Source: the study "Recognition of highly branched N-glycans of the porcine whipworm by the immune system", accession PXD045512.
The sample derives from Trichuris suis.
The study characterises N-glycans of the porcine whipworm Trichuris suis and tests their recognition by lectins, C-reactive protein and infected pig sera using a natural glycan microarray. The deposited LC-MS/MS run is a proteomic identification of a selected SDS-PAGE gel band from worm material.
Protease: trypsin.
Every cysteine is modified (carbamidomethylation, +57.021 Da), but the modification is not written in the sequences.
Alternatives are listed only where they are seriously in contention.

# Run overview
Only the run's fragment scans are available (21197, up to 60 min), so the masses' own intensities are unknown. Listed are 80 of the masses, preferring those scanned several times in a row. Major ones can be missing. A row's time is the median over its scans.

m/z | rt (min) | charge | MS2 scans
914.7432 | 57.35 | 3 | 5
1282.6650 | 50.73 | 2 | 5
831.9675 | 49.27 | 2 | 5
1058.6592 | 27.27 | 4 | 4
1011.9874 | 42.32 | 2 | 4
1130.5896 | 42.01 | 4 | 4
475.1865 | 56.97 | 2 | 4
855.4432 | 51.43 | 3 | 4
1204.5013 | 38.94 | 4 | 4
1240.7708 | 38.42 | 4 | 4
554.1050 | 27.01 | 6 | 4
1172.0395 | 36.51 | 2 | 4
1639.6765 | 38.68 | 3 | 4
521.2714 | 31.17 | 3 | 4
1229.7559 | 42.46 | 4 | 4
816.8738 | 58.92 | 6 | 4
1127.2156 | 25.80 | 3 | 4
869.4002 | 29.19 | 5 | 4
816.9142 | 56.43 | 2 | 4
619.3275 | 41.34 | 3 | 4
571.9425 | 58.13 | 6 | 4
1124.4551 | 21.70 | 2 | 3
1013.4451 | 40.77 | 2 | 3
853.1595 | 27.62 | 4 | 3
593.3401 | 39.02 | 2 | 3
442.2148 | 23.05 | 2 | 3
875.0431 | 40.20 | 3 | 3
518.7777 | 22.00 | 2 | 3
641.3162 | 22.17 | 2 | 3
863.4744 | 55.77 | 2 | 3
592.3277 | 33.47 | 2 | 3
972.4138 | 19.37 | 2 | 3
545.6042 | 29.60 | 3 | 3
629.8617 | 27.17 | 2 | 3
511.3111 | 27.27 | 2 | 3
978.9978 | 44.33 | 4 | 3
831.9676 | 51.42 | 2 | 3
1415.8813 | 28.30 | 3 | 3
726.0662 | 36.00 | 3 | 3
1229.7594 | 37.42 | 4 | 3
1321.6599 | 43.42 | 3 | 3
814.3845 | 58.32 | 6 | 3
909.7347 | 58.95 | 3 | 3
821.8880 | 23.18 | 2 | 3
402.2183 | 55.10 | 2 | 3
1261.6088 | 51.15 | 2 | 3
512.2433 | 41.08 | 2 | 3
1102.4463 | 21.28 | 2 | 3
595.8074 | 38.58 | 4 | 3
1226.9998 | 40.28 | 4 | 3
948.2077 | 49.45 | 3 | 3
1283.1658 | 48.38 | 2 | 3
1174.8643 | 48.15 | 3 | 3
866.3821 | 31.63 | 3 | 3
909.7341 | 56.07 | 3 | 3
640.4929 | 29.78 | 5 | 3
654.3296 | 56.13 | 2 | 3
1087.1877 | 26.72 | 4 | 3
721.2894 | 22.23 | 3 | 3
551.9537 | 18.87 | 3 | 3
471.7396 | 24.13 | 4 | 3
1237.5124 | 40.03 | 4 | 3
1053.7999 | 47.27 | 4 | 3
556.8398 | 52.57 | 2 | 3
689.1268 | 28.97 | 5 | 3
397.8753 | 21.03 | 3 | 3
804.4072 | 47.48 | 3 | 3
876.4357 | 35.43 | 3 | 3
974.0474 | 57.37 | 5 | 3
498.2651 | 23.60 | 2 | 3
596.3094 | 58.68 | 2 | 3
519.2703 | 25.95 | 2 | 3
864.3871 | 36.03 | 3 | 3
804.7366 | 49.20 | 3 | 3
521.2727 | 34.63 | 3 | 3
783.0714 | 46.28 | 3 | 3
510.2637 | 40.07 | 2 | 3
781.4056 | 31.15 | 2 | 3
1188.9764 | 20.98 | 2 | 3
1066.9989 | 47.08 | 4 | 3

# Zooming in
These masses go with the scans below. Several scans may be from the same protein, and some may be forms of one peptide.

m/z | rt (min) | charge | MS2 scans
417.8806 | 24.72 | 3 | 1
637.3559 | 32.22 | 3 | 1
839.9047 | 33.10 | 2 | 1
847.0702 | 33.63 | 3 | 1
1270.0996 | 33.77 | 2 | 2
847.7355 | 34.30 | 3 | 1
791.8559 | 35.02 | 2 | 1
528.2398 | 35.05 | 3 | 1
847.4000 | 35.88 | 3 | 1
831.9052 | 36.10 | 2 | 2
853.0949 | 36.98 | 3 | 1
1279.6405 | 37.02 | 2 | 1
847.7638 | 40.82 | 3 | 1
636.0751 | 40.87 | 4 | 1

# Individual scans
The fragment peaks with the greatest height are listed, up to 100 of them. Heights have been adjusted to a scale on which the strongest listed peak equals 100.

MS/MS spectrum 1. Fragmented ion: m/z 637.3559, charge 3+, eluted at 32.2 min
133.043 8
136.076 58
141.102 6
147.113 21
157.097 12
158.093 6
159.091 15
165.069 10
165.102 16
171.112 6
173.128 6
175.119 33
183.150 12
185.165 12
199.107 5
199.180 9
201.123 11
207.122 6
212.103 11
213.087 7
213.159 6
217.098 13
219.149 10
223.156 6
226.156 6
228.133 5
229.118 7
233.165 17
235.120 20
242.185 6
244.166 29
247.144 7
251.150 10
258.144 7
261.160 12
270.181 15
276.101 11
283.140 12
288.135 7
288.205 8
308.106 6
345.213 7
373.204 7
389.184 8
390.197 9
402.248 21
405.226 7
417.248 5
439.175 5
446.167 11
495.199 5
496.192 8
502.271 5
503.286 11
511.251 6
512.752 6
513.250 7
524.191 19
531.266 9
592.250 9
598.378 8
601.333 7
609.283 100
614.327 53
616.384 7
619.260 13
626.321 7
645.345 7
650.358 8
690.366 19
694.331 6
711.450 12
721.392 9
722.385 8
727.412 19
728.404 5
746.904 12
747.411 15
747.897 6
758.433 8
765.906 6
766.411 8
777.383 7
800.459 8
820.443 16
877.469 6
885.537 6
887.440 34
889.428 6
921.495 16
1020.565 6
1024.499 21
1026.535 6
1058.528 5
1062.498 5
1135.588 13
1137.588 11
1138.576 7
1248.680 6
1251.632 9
Best candidate: GVIFLKNLHCLPDNIR at M+1
Estimated probability: 99%
Source protein: Strictosidine synthase conserved region domain-containing protein (M513_07435, A0A085NCC8)
Identified fragments: immonium C(cam) at 133.043 | b2 at 157.097 | y1-17 at 158.093 | y1 at 175.119 | a3 at 242.185 | b3 at 270.181 | y2 at 288.205 | y3 at 402.248 | b4 at 417.248 | y8(2+) at 512.752 | y8(2+) M+1 at 513.250 | y5 at 614.327 | y10(2+) at 626.321 | y11(2+) at 690.366 | y6 at 727.412 | y12(2+) at 746.904 | y12(2+) M+1 at 747.411 | y13(2+) at 820.443 | y7 at 887.440 | y8 at 1024.499 | y9 at 1137.588 | y10 at 1251.632

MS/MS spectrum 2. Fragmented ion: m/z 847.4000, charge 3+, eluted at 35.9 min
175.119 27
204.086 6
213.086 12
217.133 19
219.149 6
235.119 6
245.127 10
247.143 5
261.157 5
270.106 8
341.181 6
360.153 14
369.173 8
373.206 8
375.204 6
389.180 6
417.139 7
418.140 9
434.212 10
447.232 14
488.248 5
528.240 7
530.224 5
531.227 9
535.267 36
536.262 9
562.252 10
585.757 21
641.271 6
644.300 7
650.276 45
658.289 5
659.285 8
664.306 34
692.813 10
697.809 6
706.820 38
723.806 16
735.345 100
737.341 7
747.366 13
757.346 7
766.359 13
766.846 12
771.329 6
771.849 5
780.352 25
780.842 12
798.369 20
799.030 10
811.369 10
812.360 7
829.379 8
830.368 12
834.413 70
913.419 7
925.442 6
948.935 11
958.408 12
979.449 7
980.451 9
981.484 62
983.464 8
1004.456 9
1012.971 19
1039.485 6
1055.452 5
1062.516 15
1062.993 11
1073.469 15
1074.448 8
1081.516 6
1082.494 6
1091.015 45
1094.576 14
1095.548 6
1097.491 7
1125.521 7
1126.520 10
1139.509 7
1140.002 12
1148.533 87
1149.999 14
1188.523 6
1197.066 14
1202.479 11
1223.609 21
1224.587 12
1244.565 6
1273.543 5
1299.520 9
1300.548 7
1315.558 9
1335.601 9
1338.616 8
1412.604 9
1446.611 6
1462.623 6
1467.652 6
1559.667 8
Best candidate: FPN(+0.98)GVQASRDEDELFVAETGMAR
Estimated probability: 99%
Source protein: Strictosidine synthase conserved region domain-containing protein (M513_07435, A0A085NCC8)
Identified fragments: y1 at 175.119 | internal PN(+0.98) at 213.086 | a2 at 217.133 | internal FV-28 at 219.149 | b2 at 245.127 | internal FV at 247.143 | internal LF at 261.157 | internal PN(+0.98)G at 270.106 | b3 at 360.153 | y4 at 434.212 | b10-18(2+) at 528.240 | y5 at 535.267 | b6 at 644.300 | b12-18(2+) at 650.276 | b12(2+) at 659.285 | y6 at 664.306 | b13(2+) at 723.806 | y7 at 735.345 | b14-17(2+) at 771.849 | b14(2+) at 780.352 | y22(3+) at 798.369 | y8 at 834.413 | y16(2+) at 913.419 | y17(2+) at 948.935 | y9 at 981.484 | y18-17(2+) at 1004.456 | y18(2+) at 1012.971 | y19(2+) at 1062.516 | b20-18(2+) at 1073.469 | b20(2+) at 1082.494 | y20(2+) at 1091.015 | y10 at 1094.576 | b21-17(2+) at 1139.509 | y21-17(2+) at 1140.002 | y21(2+) at 1148.533 | y22-17(2+) at 1188.523 | y22(2+) at 1197.066 | y11 at 1223.609 | b12-17 at 1300.548 | y12 at 1338.616 | b13 at 1446.611 | y13 at 1467.652 | b14 at 1559.667

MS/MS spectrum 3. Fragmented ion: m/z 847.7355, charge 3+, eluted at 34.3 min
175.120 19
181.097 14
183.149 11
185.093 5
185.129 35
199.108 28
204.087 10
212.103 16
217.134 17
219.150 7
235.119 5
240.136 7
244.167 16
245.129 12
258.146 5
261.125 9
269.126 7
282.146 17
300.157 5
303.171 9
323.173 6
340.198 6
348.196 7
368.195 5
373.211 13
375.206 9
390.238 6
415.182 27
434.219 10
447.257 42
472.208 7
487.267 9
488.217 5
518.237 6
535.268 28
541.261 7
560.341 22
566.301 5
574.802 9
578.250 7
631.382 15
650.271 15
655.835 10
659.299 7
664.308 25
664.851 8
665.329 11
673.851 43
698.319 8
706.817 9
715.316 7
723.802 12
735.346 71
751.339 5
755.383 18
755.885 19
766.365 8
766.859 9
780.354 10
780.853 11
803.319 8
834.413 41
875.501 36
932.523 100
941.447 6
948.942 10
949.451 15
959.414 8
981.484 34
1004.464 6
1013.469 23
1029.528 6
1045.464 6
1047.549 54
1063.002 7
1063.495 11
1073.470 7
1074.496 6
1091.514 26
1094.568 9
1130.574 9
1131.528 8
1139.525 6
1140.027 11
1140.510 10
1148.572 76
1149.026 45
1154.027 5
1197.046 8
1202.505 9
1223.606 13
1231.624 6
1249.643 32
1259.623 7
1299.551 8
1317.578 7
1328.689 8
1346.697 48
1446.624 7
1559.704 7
Best candidate: FPNGVQ(+0.98)ASRDEDELFVAETGMAR at M+1
Estimated probability: 90%
Source protein: Strictosidine synthase conserved region domain-containing protein (M513_07435, A0A085NCC8)
Identified fragments: y1 at 175.120 | a2 at 217.134 | b2 at 245.129 | internal PNG at 269.126 | internal VQ(+0.98)A at 300.157 | internal PNGV at 368.195 | y4 at 434.219 | y5-17 at 518.237 | y5 at 535.268 | b12(2+) at 659.299 | y6 at 664.308 | b7-17 at 698.319 | b13(2+) at 723.802 | y7 at 735.346 | b14(2+) at 780.354 | b14(2+) M+1 at 780.853 | y8 at 834.413 | b9-17 at 941.447 | y17(2+) at 948.942 | y17(2+) M+1 at 949.451 | y9 at 981.484 | y18-18(2+) at 1004.464 | y18(2+) at 1013.469 | b19-17(2+) at 1045.464 | y19(2+) at 1063.002 | y19(2+) M+1 at 1063.495 | y20(2+) at 1091.514 | y10 at 1094.568 | y21-18(2+) at 1139.525 | y21-17(2+) at 1140.027 | y22(2+) at 1197.046 | y11 at 1223.606 | b12-18 at 1299.551 | b12 at 1317.578 | b13 at 1446.624 | b14 at 1559.704

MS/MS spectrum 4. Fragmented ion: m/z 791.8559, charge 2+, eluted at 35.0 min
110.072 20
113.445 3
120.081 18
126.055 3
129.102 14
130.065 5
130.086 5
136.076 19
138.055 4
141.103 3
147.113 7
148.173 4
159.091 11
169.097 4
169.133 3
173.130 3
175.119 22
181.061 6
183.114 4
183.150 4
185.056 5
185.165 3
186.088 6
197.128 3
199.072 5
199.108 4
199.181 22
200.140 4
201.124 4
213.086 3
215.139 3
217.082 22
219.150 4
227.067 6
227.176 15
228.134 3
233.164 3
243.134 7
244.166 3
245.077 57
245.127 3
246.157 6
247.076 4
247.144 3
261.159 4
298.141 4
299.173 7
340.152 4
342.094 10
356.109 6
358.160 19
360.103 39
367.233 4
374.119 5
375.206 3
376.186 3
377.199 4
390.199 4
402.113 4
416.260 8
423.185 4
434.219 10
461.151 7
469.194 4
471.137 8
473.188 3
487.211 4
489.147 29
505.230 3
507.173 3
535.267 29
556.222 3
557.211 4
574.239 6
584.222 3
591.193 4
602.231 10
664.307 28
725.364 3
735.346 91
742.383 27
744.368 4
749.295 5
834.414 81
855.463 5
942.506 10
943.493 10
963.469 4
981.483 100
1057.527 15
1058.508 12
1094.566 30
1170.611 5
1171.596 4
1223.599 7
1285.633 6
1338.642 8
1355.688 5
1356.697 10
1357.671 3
Relative to scan 2, the neutral mass is about 957.48 Da lighter. Shared peaks include that scan's y5, y6, y7, y8, y9, y10, y11 and y12.
Best candidate: DEDELFVAETGMAR
Estimated probability: 99%
Source protein: Strictosidine synthase conserved region domain-containing protein (M513_07435, A0A085NCC8)
Identified fragments: immonium F at 120.081 | y1 at 175.119 | internal EL-28 at 215.139 | a2 at 217.082 | internal FV-28 at 219.150 | b2-18 at 227.067 | internal LF-28 at 233.164 | internal EL at 243.134 | b2 at 245.077 | y2 at 246.157 | internal FV at 247.144 | internal LF at 261.159 | internal DEL-18 at 340.152 | b3-18 at 342.094 | internal EDE-18 at 356.109 | internal DEL at 358.160 | b3 at 360.103 | internal EDE at 374.119 | y3 at 377.199 | y4 at 434.219 | a4 at 461.151 | b4-18 at 471.137 | b4 at 489.147 | internal DELF at 505.230 | y5 at 535.267 | a5 at 574.239 | b5-18 at 584.222 | b5 at 602.231 | y6 at 664.307 | y7 at 735.346 | b6 at 749.295 | y8 at 834.414 | y9-18 at 963.469 | y9 at 981.483 | y10 at 1094.566 | y11 at 1223.599 | y12 at 1338.642

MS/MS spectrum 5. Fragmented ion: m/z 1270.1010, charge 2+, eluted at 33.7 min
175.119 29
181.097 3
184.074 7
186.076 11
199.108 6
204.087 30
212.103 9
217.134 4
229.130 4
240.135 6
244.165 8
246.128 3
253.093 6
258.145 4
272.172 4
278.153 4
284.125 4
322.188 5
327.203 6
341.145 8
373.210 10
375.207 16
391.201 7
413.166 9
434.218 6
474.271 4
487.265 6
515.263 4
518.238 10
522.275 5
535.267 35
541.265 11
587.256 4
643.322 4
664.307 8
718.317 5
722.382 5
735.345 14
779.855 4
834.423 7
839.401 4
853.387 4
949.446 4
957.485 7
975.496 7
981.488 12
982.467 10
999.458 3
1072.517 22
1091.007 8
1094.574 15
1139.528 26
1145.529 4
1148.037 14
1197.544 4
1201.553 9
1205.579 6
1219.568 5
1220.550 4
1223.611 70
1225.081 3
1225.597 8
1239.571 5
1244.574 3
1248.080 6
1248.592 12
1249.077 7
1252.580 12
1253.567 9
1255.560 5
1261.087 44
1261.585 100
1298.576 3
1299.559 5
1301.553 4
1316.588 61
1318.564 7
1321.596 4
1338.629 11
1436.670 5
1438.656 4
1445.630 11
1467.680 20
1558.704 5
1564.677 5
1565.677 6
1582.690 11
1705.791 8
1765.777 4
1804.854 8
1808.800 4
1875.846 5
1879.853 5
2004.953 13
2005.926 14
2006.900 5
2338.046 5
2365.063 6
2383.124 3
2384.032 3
Relative to scan 2, this peptide measures about 0.99 Da lighter. Shared peaks include scan 2's y7, y8, y9, y10, y11, y12, y13 and y20(2+). Shifted by that mass, divided by the ion's charge: that scan's b6 to 643.322, b13 to 1445.630, b14 to 1558.704, b14(2+) to 779.855, y21(2+) to 1148.037.
Best candidate: FPNGVQASRDEDELFVAETGMAR
Estimated probability: 99%
Source protein: Strictosidine synthase conserved region domain-containing protein (M513_07435, A0A085NCC8)
Identified fragments: y1 at 175.119 | internal PN at 212.103 | a2 at 217.134 | y2-17 at 229.130 | y4 at 434.218 | a5 at 487.265 | b5 at 515.263 | y5-17 at 518.238 | y5 at 535.267 | b6 at 643.322 | y6 at 664.307 | y7-17 at 718.317 | y7 at 735.345 | b14(2+) at 779.855 | y8 at 834.423 | b15(2+) at 853.387 | b9 at 957.485 | y9 at 981.488 | b10 at 1072.517 | y20(2+) at 1091.007 | y10 at 1094.574 | y21-17(2+) at 1139.528 | y21(2+) at 1148.037 | b11 at 1201.553 | y11-18 at 1205.579 | y11 at 1223.611 | prec-18(2+) at 1261.087 | prec-17(2+) at 1261.585 | b12-18 at 1298.576 | b12-17 at 1299.559 | b12 at 1316.588 | y12-17 at 1321.596 | y12 at 1338.629 | b13 at 1445.630 | y13 at 1467.680 | b14 at 1558.704 | y14-18 at 1564.677 | y14-17 at 1565.677 | y14 at 1582.690 | b15 at 1705.791 | b16 at 1804.854 | y16-17 at 1808.800 | y17-17 at 1879.853 | b18 at 2004.953 | y18-18 at 2006.900 | b22 at 2365.063

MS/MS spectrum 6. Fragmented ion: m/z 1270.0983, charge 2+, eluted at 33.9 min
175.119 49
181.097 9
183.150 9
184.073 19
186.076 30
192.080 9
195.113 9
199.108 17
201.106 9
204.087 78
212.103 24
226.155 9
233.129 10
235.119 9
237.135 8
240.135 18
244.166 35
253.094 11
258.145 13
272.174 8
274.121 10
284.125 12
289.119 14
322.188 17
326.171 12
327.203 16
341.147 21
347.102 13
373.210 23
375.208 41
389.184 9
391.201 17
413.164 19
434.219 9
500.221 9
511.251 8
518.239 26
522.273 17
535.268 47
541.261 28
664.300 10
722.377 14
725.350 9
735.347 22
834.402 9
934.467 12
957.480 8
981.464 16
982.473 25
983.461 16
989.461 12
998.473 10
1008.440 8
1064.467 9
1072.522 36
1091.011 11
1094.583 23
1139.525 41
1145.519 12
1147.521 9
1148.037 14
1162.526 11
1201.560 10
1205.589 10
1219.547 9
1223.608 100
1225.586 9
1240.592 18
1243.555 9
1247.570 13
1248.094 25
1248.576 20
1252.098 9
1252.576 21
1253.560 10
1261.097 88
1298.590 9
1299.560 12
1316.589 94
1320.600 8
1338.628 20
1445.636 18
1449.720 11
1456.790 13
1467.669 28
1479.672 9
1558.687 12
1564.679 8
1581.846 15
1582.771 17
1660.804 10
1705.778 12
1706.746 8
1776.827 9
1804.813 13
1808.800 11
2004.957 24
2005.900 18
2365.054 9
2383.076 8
Same precursor as scan 5 and at about the same time. Shared peaks include that scan's y6, y7, y10, y11, y12, y13, y20(2+) and y21(2+).
Best candidate: FPNGVQASRDEDELFVAETGMAR
Estimated probability: 99%
Source protein: Strictosidine synthase conserved region domain-containing protein (M513_07435, A0A085NCC8)
Identified fragments: y1 at 175.119 | internal PN at 212.103 | y4 at 434.219 | y5-17 at 518.239 | y5 at 535.268 | y6 at 664.300 | y13-18(2+) at 725.350 | y7 at 735.347 | y8 at 834.402 | b9 at 957.480 | y9 at 981.464 | b10 at 1072.522 | y20(2+) at 1091.011 | y10 at 1094.583 | y21-17(2+) at 1139.525 | b21(2+) at 1147.521 | y21(2+) at 1148.037 | b11 at 1201.560 | y11-18 at 1205.589 | y11 at 1223.608 | prec-18(2+) at 1261.097 | b12-18 at 1298.590 | b12-17 at 1299.560 | b12 at 1316.589 | y12-18 at 1320.600 | y12 at 1338.628 | b13 at 1445.636 | y13 at 1467.669 | b14 at 1558.687 | y14-18 at 1564.679 | b15 at 1705.778 | y16-17 at 1808.800 | b18 at 2004.957 | b22 at 2365.054

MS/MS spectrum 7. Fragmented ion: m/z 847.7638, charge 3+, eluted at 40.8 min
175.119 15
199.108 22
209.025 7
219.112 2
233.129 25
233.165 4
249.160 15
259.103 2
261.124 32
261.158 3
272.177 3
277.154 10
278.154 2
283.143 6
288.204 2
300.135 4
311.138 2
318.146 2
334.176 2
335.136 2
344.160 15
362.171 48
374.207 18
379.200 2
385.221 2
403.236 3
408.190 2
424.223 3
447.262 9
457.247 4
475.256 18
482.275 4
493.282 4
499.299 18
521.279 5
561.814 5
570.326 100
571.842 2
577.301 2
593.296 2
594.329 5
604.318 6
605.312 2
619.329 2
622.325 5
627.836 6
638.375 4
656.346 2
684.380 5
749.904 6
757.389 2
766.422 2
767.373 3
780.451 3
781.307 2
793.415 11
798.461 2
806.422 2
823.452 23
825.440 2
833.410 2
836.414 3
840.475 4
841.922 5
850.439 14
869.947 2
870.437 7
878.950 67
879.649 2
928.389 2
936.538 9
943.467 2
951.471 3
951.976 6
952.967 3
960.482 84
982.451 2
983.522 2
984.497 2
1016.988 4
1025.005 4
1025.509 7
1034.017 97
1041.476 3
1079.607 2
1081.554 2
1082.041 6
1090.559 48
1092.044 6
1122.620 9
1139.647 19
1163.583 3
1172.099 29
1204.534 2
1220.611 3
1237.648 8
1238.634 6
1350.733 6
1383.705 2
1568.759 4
Best candidate: TPYLFYGNSMLDWIGQRPNLR
Estimated probability: 99%
Source protein: Strictosidine synthase conserved region domain-containing protein (M513_07435, A0A085NCC8)
Identified fragments: y1 at 175.119 | b2 at 199.108 | internal PY-28 at 233.129 | internal LF-28 at 233.165 | internal YL-28 at 249.160 | internal GNS at 259.103 | internal PY at 261.124 | internal LF at 261.158 | internal YL at 277.154 | internal FY-28 at 283.143 | y2 at 288.204 | internal FY at 311.138 | a3 at 334.176 | internal YGN at 335.136 | b3-18 at 344.160 | b3 at 362.171 | internal PYL at 374.207 | y3-17 at 385.221 | internal YLF at 424.223 | a4 at 447.262 | b4-18 at 457.247 | b4 at 475.256 | y4-17 at 482.275 | y4 at 499.299 | internal PYLF at 521.279 | y9-17(2+) at 561.814 | y9(2+) at 570.326 | a5 at 594.329 | b5-18 at 604.318 | y10-17(2+) at 619.329 | b5 at 622.325 | y10(2+) at 627.836 | y5-17 at 638.375 | y11(2+) at 684.380 | y12(2+) at 749.904 | b6-18 at 767.373 | y13(2+) at 793.415 | y7-17 at 823.452 | y7 at 840.475 | y14-17(2+) at 841.922 | y14(2+) at 850.439 | y15-18(2+) at 869.947 | y15-17(2+) at 870.437 | y15(2+) at 878.950 | y8-17 at 936.538 | y16-18(2+) at 951.471 | y16-17(2+) at 951.976 | y16(2+) at 960.482 | y17-18(2+) at 1025.005 | y17-17(2+) at 1025.509 | y17(2+) at 1034.017 | y18-18(2+) at 1081.554 | y18-17(2+) at 1082.041 | y18(2+) at 1090.559 | y9-17 at 1122.620 | y9 at 1139.647 | y19-17(2+) at 1163.583 | y19(2+) at 1172.099 | y20(2+) at 1220.611 | y10-17 at 1237.648 | y11-17 at 1350.733

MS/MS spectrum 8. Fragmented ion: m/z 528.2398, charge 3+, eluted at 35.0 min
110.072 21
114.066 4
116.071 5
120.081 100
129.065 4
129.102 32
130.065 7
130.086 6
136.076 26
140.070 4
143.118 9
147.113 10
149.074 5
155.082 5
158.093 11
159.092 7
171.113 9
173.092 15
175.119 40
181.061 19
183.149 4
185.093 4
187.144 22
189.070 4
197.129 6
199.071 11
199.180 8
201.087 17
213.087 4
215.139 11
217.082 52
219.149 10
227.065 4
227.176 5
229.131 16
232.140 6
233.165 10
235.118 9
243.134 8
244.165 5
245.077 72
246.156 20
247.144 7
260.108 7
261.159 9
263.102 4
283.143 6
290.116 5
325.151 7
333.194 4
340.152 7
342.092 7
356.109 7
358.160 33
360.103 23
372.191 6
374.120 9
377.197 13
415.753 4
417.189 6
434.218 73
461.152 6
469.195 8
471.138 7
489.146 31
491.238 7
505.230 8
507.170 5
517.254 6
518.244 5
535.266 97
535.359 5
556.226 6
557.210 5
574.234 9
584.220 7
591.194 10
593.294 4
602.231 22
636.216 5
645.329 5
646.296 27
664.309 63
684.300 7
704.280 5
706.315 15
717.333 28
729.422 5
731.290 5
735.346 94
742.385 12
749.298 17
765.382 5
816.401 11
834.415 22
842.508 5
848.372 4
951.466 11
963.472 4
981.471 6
Same neutral mass as scan 4, in a different charge state and at about the same time. Recurring here: scan 4's y1, y2, y3, y4, y5, y6, y7 and y8.
Best candidate: DEDELFVAETGMAR
Estimated probability: 99%
Source protein: Strictosidine synthase conserved region domain-containing protein (M513_07435, A0A085NCC8)
Identified fragments: immonium F at 120.081 | internal VA-28 at 143.118 | y1-17 at 158.093 | internal VA at 171.113 | internal AE-28 at 173.092 | y1 at 175.119 | internal GM at 189.070 | internal AE at 201.087 | internal EL-28 at 215.139 | a2 at 217.082 | internal FV-28 at 219.149 | b2-18 at 227.065 | y2-17 at 229.131 | internal LF-28 at 233.165 | internal EL at 243.134 | b2 at 245.077 | y2 at 246.156 | internal FV at 247.144 | internal GMA at 260.108 | internal LF at 261.159 | internal TGM at 290.116 | internal DEL-18 at 340.152 | b3-18 at 342.092 | internal EDE-18 at 356.109 | internal DEL at 358.160 | b3 at 360.103 | internal EDE at 374.120 | y3 at 377.197 | y4-17 at 417.189 | y4 at 434.218 | a4 at 461.152 | b4-18 at 471.138 | b4 at 489.146 | internal DELF at 505.230 | y5-18 at 517.254 | y5-17 at 518.244 | y5 at 535.266 | a5 at 574.234 | b5-18 at 584.220 | b5 at 602.231 | y6-18 at 646.296 | y6 at 664.309 | y7-18 at 717.333 | b6-18 at 731.290 | y7 at 735.346 | b6 at 749.298 | y8-18 at 816.401 | y8 at 834.415 | b7 at 848.372 | y9-18 at 963.472

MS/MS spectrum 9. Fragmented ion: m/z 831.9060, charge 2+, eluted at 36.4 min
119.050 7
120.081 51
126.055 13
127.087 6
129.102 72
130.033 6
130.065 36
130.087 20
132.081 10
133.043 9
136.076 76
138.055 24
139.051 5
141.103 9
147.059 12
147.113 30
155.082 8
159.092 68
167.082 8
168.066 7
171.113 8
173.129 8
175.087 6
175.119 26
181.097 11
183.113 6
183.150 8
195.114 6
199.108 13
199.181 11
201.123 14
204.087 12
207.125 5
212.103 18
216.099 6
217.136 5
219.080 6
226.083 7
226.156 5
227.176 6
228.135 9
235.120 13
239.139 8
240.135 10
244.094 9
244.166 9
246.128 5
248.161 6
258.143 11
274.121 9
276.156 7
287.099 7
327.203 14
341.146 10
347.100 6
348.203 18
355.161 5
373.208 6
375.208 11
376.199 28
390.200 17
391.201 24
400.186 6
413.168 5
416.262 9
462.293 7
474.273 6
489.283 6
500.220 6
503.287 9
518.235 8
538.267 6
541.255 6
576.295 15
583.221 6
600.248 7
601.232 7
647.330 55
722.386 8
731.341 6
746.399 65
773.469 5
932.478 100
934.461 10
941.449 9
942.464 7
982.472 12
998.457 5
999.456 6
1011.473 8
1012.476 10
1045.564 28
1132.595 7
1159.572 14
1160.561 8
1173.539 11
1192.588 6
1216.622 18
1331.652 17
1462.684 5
Best candidate: LSMDGNLWVACAAVR
Estimated probability: 99%
Source protein: Strictosidine synthase conserved region domain-containing protein (M513_07435, A0A085NCC8)
Identified fragments: immonium C(cam) at 133.043 | immonium W at 159.092 | a2 at 173.129 | y1 at 175.119 | b2-18 at 183.113 | b2 at 201.123 | internal DGN at 287.099 | internal DGNL at 400.186 | y4 at 416.262 | y5 at 576.295 | b6-18 at 600.248 | b6-17 at 601.232 | y6 at 647.330 | b7 at 731.341 | y7 at 746.399 | y8 at 932.478 | b9-17 at 999.456 | y9 at 1045.564 | y11 at 1216.622 | y12 at 1331.652 | y13 at 1462.684

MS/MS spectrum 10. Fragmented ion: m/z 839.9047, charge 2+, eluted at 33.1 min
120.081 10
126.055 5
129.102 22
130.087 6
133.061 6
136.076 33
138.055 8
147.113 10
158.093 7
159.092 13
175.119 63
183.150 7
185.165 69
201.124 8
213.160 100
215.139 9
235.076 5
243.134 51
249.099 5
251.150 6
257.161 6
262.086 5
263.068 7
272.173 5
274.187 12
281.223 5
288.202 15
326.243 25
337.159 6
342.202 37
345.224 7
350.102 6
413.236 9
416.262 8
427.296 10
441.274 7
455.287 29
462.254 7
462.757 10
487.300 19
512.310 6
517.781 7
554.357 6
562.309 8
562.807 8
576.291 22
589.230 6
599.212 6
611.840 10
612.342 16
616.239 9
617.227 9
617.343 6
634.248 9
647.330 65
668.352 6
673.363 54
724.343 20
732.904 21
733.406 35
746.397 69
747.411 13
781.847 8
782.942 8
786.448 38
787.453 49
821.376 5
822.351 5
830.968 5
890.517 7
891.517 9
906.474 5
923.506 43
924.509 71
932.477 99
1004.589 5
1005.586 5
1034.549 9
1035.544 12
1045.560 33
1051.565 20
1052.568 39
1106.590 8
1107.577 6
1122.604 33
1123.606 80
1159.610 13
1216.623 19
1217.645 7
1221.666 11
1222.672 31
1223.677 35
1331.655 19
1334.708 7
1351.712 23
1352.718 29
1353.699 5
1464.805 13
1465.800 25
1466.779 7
Against scan 9, the neutral mass is about 16.00 Da heavier. The peaks in common include that scan's y4, y5, y6, y7, y8, y9, y11 and y12.
Best candidate: LSM(+15.99)DGNLWVACAAVR
Estimated probability: 99%
Source protein: Strictosidine synthase conserved region domain-containing protein (M513_07435, A0A085NCC8)
Identified fragments: y1-17 at 158.093 | immonium W at 159.092 | y1 at 175.119 | b2 at 201.124 | y2-17 at 257.161 | y2 at 274.187 | y3 at 345.224 | internal SM(+15.99)D at 350.102 | y4 at 416.262 | y5 at 576.291 | b6-18 at 616.239 | b6-17 at 617.227 | b6 at 634.248 | y6 at 647.330 | y7 at 746.397 | y8 at 932.477 | y9 at 1045.560 | y10 at 1159.610 | y11 at 1216.623 | y12 at 1331.655
Looks chimeric with: LVLEVAQHLGENVVR/2 at m/z 838.48, with b2 at 213.160 | b3 at 326.243 | b4 at 455.287 | y4 at 487.300 | b5 at 554.357 | y6 at 673.363 | y7 at 786.448 | y8 at 923.506 | y9 at 1051.565 | y10 at 1122.604 | y11 at 1221.666

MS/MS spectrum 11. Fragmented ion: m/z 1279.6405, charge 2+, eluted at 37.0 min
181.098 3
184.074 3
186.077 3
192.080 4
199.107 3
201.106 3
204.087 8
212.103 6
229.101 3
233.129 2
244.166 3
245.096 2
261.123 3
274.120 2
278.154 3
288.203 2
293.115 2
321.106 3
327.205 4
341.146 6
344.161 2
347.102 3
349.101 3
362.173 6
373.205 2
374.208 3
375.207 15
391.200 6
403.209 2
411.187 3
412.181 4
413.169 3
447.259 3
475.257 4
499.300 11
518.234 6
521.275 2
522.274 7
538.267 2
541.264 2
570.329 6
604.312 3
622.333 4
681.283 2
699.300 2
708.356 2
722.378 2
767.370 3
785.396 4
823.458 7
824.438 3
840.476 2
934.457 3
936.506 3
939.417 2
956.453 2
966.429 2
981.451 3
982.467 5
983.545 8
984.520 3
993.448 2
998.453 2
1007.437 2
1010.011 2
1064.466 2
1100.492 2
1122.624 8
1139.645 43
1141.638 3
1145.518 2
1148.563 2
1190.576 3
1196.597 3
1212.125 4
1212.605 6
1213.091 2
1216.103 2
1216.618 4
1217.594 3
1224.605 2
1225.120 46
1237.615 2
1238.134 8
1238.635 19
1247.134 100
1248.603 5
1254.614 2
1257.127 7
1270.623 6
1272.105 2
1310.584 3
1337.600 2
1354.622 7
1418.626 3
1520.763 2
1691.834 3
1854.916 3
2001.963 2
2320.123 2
Best candidate: TPYLFYGNSM(+15.99)LDWIGQRPNLR at M+1
Estimated probability: 99%
Source protein: Strictosidine synthase conserved region domain-containing protein (M513_07435, A0A085NCC8)
Identified fragments: b2-18 at 181.098 | b2 at 199.107 | y2 at 288.203 | b3-18 at 344.161 | b3 at 362.173 | internal PYL at 374.208 | a4 at 447.259 | b4 at 475.257 | y4 at 499.300 | internal PYLF at 521.275 | internal PYLF M+1 at 522.274 | b5-18 at 604.312 | b5 at 622.333 | b6-18 at 767.370 | b6 at 785.396 | y7-17 at 823.458 | y7 at 840.476 | b8-17 at 939.417 | b8 at 956.453 | y9-17 at 1122.624 | y9 at 1139.645 | prec-64(2+) at 1247.134 | prec-17(2+) at 1270.623 | b12 at 1418.626

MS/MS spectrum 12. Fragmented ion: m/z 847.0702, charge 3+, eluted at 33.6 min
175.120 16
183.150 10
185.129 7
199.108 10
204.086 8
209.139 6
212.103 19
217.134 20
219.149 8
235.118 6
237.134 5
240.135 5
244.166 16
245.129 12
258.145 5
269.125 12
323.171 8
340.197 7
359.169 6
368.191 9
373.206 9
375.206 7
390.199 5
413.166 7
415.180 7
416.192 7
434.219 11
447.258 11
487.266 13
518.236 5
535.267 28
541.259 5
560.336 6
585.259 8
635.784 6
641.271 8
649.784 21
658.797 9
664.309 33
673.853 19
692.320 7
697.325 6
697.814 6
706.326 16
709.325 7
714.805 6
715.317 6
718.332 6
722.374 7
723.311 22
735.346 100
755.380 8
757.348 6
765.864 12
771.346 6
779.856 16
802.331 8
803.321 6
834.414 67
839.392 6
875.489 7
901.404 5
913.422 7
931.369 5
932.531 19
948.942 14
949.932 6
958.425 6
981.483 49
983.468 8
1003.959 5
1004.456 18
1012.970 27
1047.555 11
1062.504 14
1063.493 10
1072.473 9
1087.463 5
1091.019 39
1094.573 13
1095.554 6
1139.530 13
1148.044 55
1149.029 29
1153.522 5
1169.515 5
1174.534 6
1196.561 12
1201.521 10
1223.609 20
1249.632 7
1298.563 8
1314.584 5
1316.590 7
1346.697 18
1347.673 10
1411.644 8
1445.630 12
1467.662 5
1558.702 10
The same neutral mass as scan 5, in a different charge state and at about the same time. Shared peaks include scan 5's y7, y8, y9, y10, y11, y13, y20(2+) and y21(2+).
Best candidate: FPNGVQASRDEDELFVAETGMAR
Estimated probability: 99%
Source protein: Strictosidine synthase conserved region domain-containing protein (M513_07435, A0A085NCC8)
Identified fragments: y1 at 175.120 | internal PN at 212.103 | a2 at 217.134 | b2 at 245.129 | internal PNG at 269.125 | b3 at 359.169 | internal PNGV at 368.191 | internal ELF at 390.199 | b4 at 416.192 | y4 at 434.219 | y5-17 at 518.236 | y5 at 535.267 | b12-18(2+) at 649.784 | b12(2+) at 658.797 | y6 at 664.309 | b7-17 at 697.325 | b13-17(2+) at 714.805 | b13(2+) at 723.311 | y7 at 735.346 | b14-17(2+) at 771.346 | b14(2+) at 779.856 | y8 at 834.414 | y16(2+) at 913.422 | y17(2+) at 948.942 | y9 at 981.483 | y18-18(2+) at 1003.959 | y18-17(2+) at 1004.456 | y18(2+) at 1012.970 | y19(2+) at 1062.504 | y20(2+) at 1091.019 | y10 at 1094.573 | y21-17(2+) at 1139.530 | y21(2+) at 1148.044 | b22-17(2+) at 1174.534 | y22(2+) at 1196.561 | y11 at 1223.609 | b12-18 at 1298.563 | b12 at 1316.590 | b13 at 1445.630 | y13 at 1467.662 | b14 at 1558.702

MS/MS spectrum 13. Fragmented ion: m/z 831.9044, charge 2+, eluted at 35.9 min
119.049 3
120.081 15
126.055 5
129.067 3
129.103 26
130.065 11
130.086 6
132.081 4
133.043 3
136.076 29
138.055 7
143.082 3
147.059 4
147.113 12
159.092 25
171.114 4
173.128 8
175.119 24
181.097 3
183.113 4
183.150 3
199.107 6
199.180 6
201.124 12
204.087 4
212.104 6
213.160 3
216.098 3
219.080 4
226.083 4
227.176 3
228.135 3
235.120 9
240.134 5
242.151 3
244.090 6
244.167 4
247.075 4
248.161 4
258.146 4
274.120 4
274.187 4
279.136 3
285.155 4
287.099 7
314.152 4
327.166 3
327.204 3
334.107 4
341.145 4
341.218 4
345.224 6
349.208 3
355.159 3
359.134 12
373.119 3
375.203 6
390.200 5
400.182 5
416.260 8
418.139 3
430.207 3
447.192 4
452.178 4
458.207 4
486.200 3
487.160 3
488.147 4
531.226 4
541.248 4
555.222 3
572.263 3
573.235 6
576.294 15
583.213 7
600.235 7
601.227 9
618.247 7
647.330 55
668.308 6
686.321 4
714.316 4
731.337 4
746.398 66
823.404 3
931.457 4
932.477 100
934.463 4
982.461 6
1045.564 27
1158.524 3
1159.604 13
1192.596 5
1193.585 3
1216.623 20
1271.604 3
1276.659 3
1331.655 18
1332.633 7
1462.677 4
Same precursor as scan 9. Recurring here: that scan's y5, y6, y7, y8, y9, y11, y12 and y13.
Best candidate: LSMDGNLWVACAAVR
Estimated probability: 99%
Source protein: Strictosidine synthase conserved region domain-containing protein (M513_07435, A0A085NCC8)
Identified fragments: immonium C(cam) at 133.043 | internal AA at 143.082 | immonium W at 159.092 | internal VA at 171.114 | a2 at 173.128 | y1 at 175.119 | b2-18 at 183.113 | b2 at 201.124 | internal SM at 219.080 | internal NL at 228.135 | internal AAV at 242.151 | internal MD at 247.075 | y2 at 274.187 | internal GNL at 285.155 | internal DGN at 287.099 | b3-18 at 314.152 | internal SMD at 334.107 | y3 at 345.224 | internal DGNL at 400.182 | y4 at 416.260 | internal MDGN at 418.139 | b4 at 447.192 | b5-18 at 486.200 | y5 at 576.294 | b6-17 at 601.227 | y6 at 647.330 | b7-17 at 714.316 | b7 at 731.337 | y7 at 746.398 | prec-17(2+) at 823.404 | y8 at 932.477 | y9 at 1045.564 | y10 at 1159.604 | y11 at 1216.623 | y12 at 1331.655 | y13 at 1462.677

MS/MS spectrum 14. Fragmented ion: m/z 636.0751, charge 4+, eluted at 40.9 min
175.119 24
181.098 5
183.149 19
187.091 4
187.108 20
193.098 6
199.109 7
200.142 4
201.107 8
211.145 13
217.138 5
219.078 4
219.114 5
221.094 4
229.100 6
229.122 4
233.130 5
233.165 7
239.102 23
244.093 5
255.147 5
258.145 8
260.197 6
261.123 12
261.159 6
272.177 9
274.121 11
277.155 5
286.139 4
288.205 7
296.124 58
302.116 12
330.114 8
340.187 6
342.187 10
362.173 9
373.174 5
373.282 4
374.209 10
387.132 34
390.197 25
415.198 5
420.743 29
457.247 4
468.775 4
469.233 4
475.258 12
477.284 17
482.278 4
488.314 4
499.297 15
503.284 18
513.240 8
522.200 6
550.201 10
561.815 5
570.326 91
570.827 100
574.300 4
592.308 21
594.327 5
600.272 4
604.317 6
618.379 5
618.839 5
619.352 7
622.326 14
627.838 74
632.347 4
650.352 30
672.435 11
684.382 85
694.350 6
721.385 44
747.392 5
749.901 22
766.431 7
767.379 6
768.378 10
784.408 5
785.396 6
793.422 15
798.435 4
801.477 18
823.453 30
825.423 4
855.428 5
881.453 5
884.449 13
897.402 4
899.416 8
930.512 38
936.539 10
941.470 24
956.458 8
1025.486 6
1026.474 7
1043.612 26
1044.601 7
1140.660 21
Same neutral mass as scan 7, in a different charge state and at about the same time. Shared peaks include scan 7's y1, y2, y4, y9(2+), y10(2+), y11(2+), y12(2+) and y13(2+).
Best candidate: TPYLFYGNSMLDWIGQRPNLR
Estimated probability: 99%
Source protein: Strictosidine synthase conserved region domain-containing protein (M513_07435, A0A085NCC8)
Identified fragments: y1 at 175.119 | b2-18 at 181.098 | b2 at 199.109 | y2 at 288.205 | internal GQR at 342.187 | b3 at 362.173 | internal PYL at 374.209 | internal LDW at 415.198 | y7(2+) at 420.743 | b4-18 at 457.247 | y8-17(2+) at 468.775 | b4 at 475.258 | y8(2+) at 477.284 | y4-17 at 482.278 | y4 at 499.297 | y9-17(2+) at 561.815 | y9(2+) at 570.326 | y9(2+) M+1 at 570.827 | a5 at 594.327 | b5-18 at 604.317 | y10-18(2+) at 618.839 | b5 at 622.326 | y10(2+) at 627.838 | y11(2+) at 684.382 | y12(2+) at 749.901 | y6-17 at 766.431 | b6-18 at 767.379 | y13-18(2+) at 784.408 | b6 at 785.396 | y13(2+) at 793.422 | y7-17 at 823.453 | y8-17 at 936.539 | b8 at 956.458 | b9-18 at 1025.486 | b9-17 at 1026.474

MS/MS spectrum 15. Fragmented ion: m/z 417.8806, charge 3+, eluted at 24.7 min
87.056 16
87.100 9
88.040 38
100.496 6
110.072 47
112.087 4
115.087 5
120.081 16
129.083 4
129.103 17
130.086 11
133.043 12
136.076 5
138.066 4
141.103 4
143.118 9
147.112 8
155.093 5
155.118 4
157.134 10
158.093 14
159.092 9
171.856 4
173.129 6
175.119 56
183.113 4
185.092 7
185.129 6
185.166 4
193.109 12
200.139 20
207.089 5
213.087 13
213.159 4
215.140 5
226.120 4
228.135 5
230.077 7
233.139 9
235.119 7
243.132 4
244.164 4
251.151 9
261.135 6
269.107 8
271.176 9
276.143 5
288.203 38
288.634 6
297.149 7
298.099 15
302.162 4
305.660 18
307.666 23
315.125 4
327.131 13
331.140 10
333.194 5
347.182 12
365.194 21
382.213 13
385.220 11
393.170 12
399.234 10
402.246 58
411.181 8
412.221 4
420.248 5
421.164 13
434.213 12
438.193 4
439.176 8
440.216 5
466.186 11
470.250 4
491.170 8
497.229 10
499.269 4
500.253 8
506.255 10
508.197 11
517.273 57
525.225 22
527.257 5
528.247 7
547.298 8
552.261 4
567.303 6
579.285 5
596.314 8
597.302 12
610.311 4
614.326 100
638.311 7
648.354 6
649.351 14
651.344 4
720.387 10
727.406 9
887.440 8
Best candidate: NLHCLPDNIR
Estimated probability: 99%
Source protein: Strictosidine synthase conserved region domain-containing protein (M513_07435, A0A085NCC8)
Identified fragments: a1 at 87.056 | immonium D at 88.040 | immonium H at 110.072 | immonium R-17 at 112.087 | immonium C(cam) at 133.043 | y1-17 at 158.093 | y1 at 175.119 | internal PD-28 at 185.092 | a2 at 200.139 | internal PD at 213.087 | b2 at 228.135 | internal DN at 230.077 | internal LH at 251.151 | y2-17 at 271.176 | y2 at 288.203 | internal HC at 298.099 | y5(2+) at 307.666 | internal PDN at 327.131 | b3-18 at 347.182 | b3 at 365.194 | y3-17 at 385.220 | y3 at 402.246 | internal LHC at 411.181 | internal LPDN at 440.216 | a4 at 497.229 | b4-17 at 508.197 | y4 at 517.273 | b4 at 525.225 | y5-18 at 596.314 | y5-17 at 597.302 | a5 at 610.311 | y5 at 614.326 | b5 at 638.311 | y6 at 727.406 | y7 at 887.440

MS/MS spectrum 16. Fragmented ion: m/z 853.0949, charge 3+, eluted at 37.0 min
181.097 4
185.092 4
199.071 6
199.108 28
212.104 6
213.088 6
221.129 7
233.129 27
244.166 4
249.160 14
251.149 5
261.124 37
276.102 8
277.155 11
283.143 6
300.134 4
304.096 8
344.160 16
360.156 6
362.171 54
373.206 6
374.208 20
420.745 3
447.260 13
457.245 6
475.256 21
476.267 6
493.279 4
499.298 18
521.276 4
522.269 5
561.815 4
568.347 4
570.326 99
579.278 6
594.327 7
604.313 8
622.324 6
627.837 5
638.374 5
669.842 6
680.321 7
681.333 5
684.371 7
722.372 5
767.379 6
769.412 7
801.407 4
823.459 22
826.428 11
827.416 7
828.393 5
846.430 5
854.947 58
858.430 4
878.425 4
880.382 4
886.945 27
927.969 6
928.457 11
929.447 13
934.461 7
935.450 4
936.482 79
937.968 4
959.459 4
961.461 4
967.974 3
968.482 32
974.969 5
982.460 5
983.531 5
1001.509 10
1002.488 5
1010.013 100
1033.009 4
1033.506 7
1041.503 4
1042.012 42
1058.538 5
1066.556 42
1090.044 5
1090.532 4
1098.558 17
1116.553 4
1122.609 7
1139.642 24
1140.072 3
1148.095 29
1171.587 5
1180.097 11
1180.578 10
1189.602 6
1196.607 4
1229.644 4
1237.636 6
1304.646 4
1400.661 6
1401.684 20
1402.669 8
Against scan 14, the neutral mass is about 15.99 Da heavier. The peaks in common include scan 14's b3, b4, b5, y4, y7(2+), y9(2+), y10(2+) and y11(2+). Moved by the same mass, divided by the ion's charge: scan 14's y13(2+) to 801.407.
Best candidate: TPYLFYGNSM(+15.99)LDWIGQRPNLR
Estimated probability: 99%
Source protein: Strictosidine synthase conserved region domain-containing protein (M513_07435, A0A085NCC8)
Identified fragments: b2-18 at 181.097 | b2 at 199.108 | internal PN at 212.104 | internal PY-28 at 233.129 | internal YL-28 at 249.160 | internal PY at 261.124 | internal YL at 277.155 | b3-18 at 344.160 | b3 at 362.171 | internal PYL at 374.208 | y7(2+) at 420.745 | a4 at 447.260 | b4-18 at 457.245 | b4 at 475.256 | y4 at 499.298 | internal PYLF at 521.276 | y9-17(2+) at 561.815 | y9(2+) at 570.326 | a5 at 594.327 | b5-18 at 604.313 | b5 at 622.324 | y10(2+) at 627.837 | y5-17 at 638.374 | y11(2+) at 684.371 | b6-18 at 767.379 | y13-64(2+) at 769.412 | y13(2+) at 801.407 | y7-17 at 823.459 | y15-64(2+) at 854.947 | y14(2+) at 858.430 | y15-17(2+) at 878.425 | y15(2+) at 886.945 | y16-64(2+) at 936.482 | y16-18(2+) at 959.459 | y16(2+) at 968.482 | y17-64(2+) at 1010.013 | y17-18(2+) at 1033.009 | y17-17(2+) at 1033.506 | y17(2+) at 1042.012 | y18-64(2+) at 1066.556 | y18-17(2+) at 1090.044 | y18(2+) at 1098.558 | y9-17 at 1122.609 | y9 at 1139.642 | y19-17(2+) at 1171.587 | y19(2+) at 1180.097 | y10-17 at 1237.636

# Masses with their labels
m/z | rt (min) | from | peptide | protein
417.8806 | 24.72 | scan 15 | NLHCLPDNIR | Strictosidine synthase conserved region domain-containing protein (A0A085NCC8)
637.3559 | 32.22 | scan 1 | GVIFLKNLHCLPDNIR at M+1 | Strictosidine synthase conserved region domain-containing protein (A0A085NCC8)
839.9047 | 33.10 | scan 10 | LSM(+15.99)DGNLWVACAAVR | Strictosidine synthase conserved region domain-containing protein (A0A085NCC8)
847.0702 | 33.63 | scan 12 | FPNGVQASRDEDELFVAETGMAR | Strictosidine synthase conserved region domain-containing protein (A0A085NCC8)
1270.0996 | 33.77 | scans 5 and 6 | FPNGVQASRDEDELFVAETGMAR | Strictosidine synthase conserved region domain-containing protein (A0A085NCC8)
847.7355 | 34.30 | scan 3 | FPNGVQ(+0.98)ASRDEDELFVAETGMAR at M+1 | Strictosidine synthase conserved region domain-containing protein (A0A085NCC8)
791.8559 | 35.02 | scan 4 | DEDELFVAETGMAR | Strictosidine synthase conserved region domain-containing protein (A0A085NCC8)
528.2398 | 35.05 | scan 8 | DEDELFVAETGMAR | Strictosidine synthase conserved region domain-containing protein (A0A085NCC8)
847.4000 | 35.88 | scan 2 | FPN(+0.98)GVQASRDEDELFVAETGMAR | Strictosidine synthase conserved region domain-containing protein (A0A085NCC8)
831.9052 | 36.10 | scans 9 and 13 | LSMDGNLWVACAAVR | Strictosidine synthase conserved region domain-containing protein (A0A085NCC8)
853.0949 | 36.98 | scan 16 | TPYLFYGNSM(+15.99)LDWIGQRPNLR | Strictosidine synthase conserved region domain-containing protein (A0A085NCC8)
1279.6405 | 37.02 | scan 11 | TPYLFYGNSM(+15.99)LDWIGQRPNLR at M+1 | Strictosidine synthase conserved region domain-containing protein (A0A085NCC8)
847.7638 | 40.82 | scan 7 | TPYLFYGNSMLDWIGQRPNLR | Strictosidine synthase conserved region domain-containing protein (A0A085NCC8)
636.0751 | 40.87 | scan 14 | TPYLFYGNSMLDWIGQRPNLR | Strictosidine synthase conserved region domain-containing protein (A0A085NCC8)

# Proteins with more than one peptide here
- Scans 1, 2, 3, 4, 5, 6, 7, 8, 9, 10, 11, 12, 13, 14, 15 and 16: 6 peptides of Strictosidine synthase conserved region domain-containing protein (M513_07435, A0A085NCC8). These scans cover residues 266-288 and 310-361 of its 660 residues.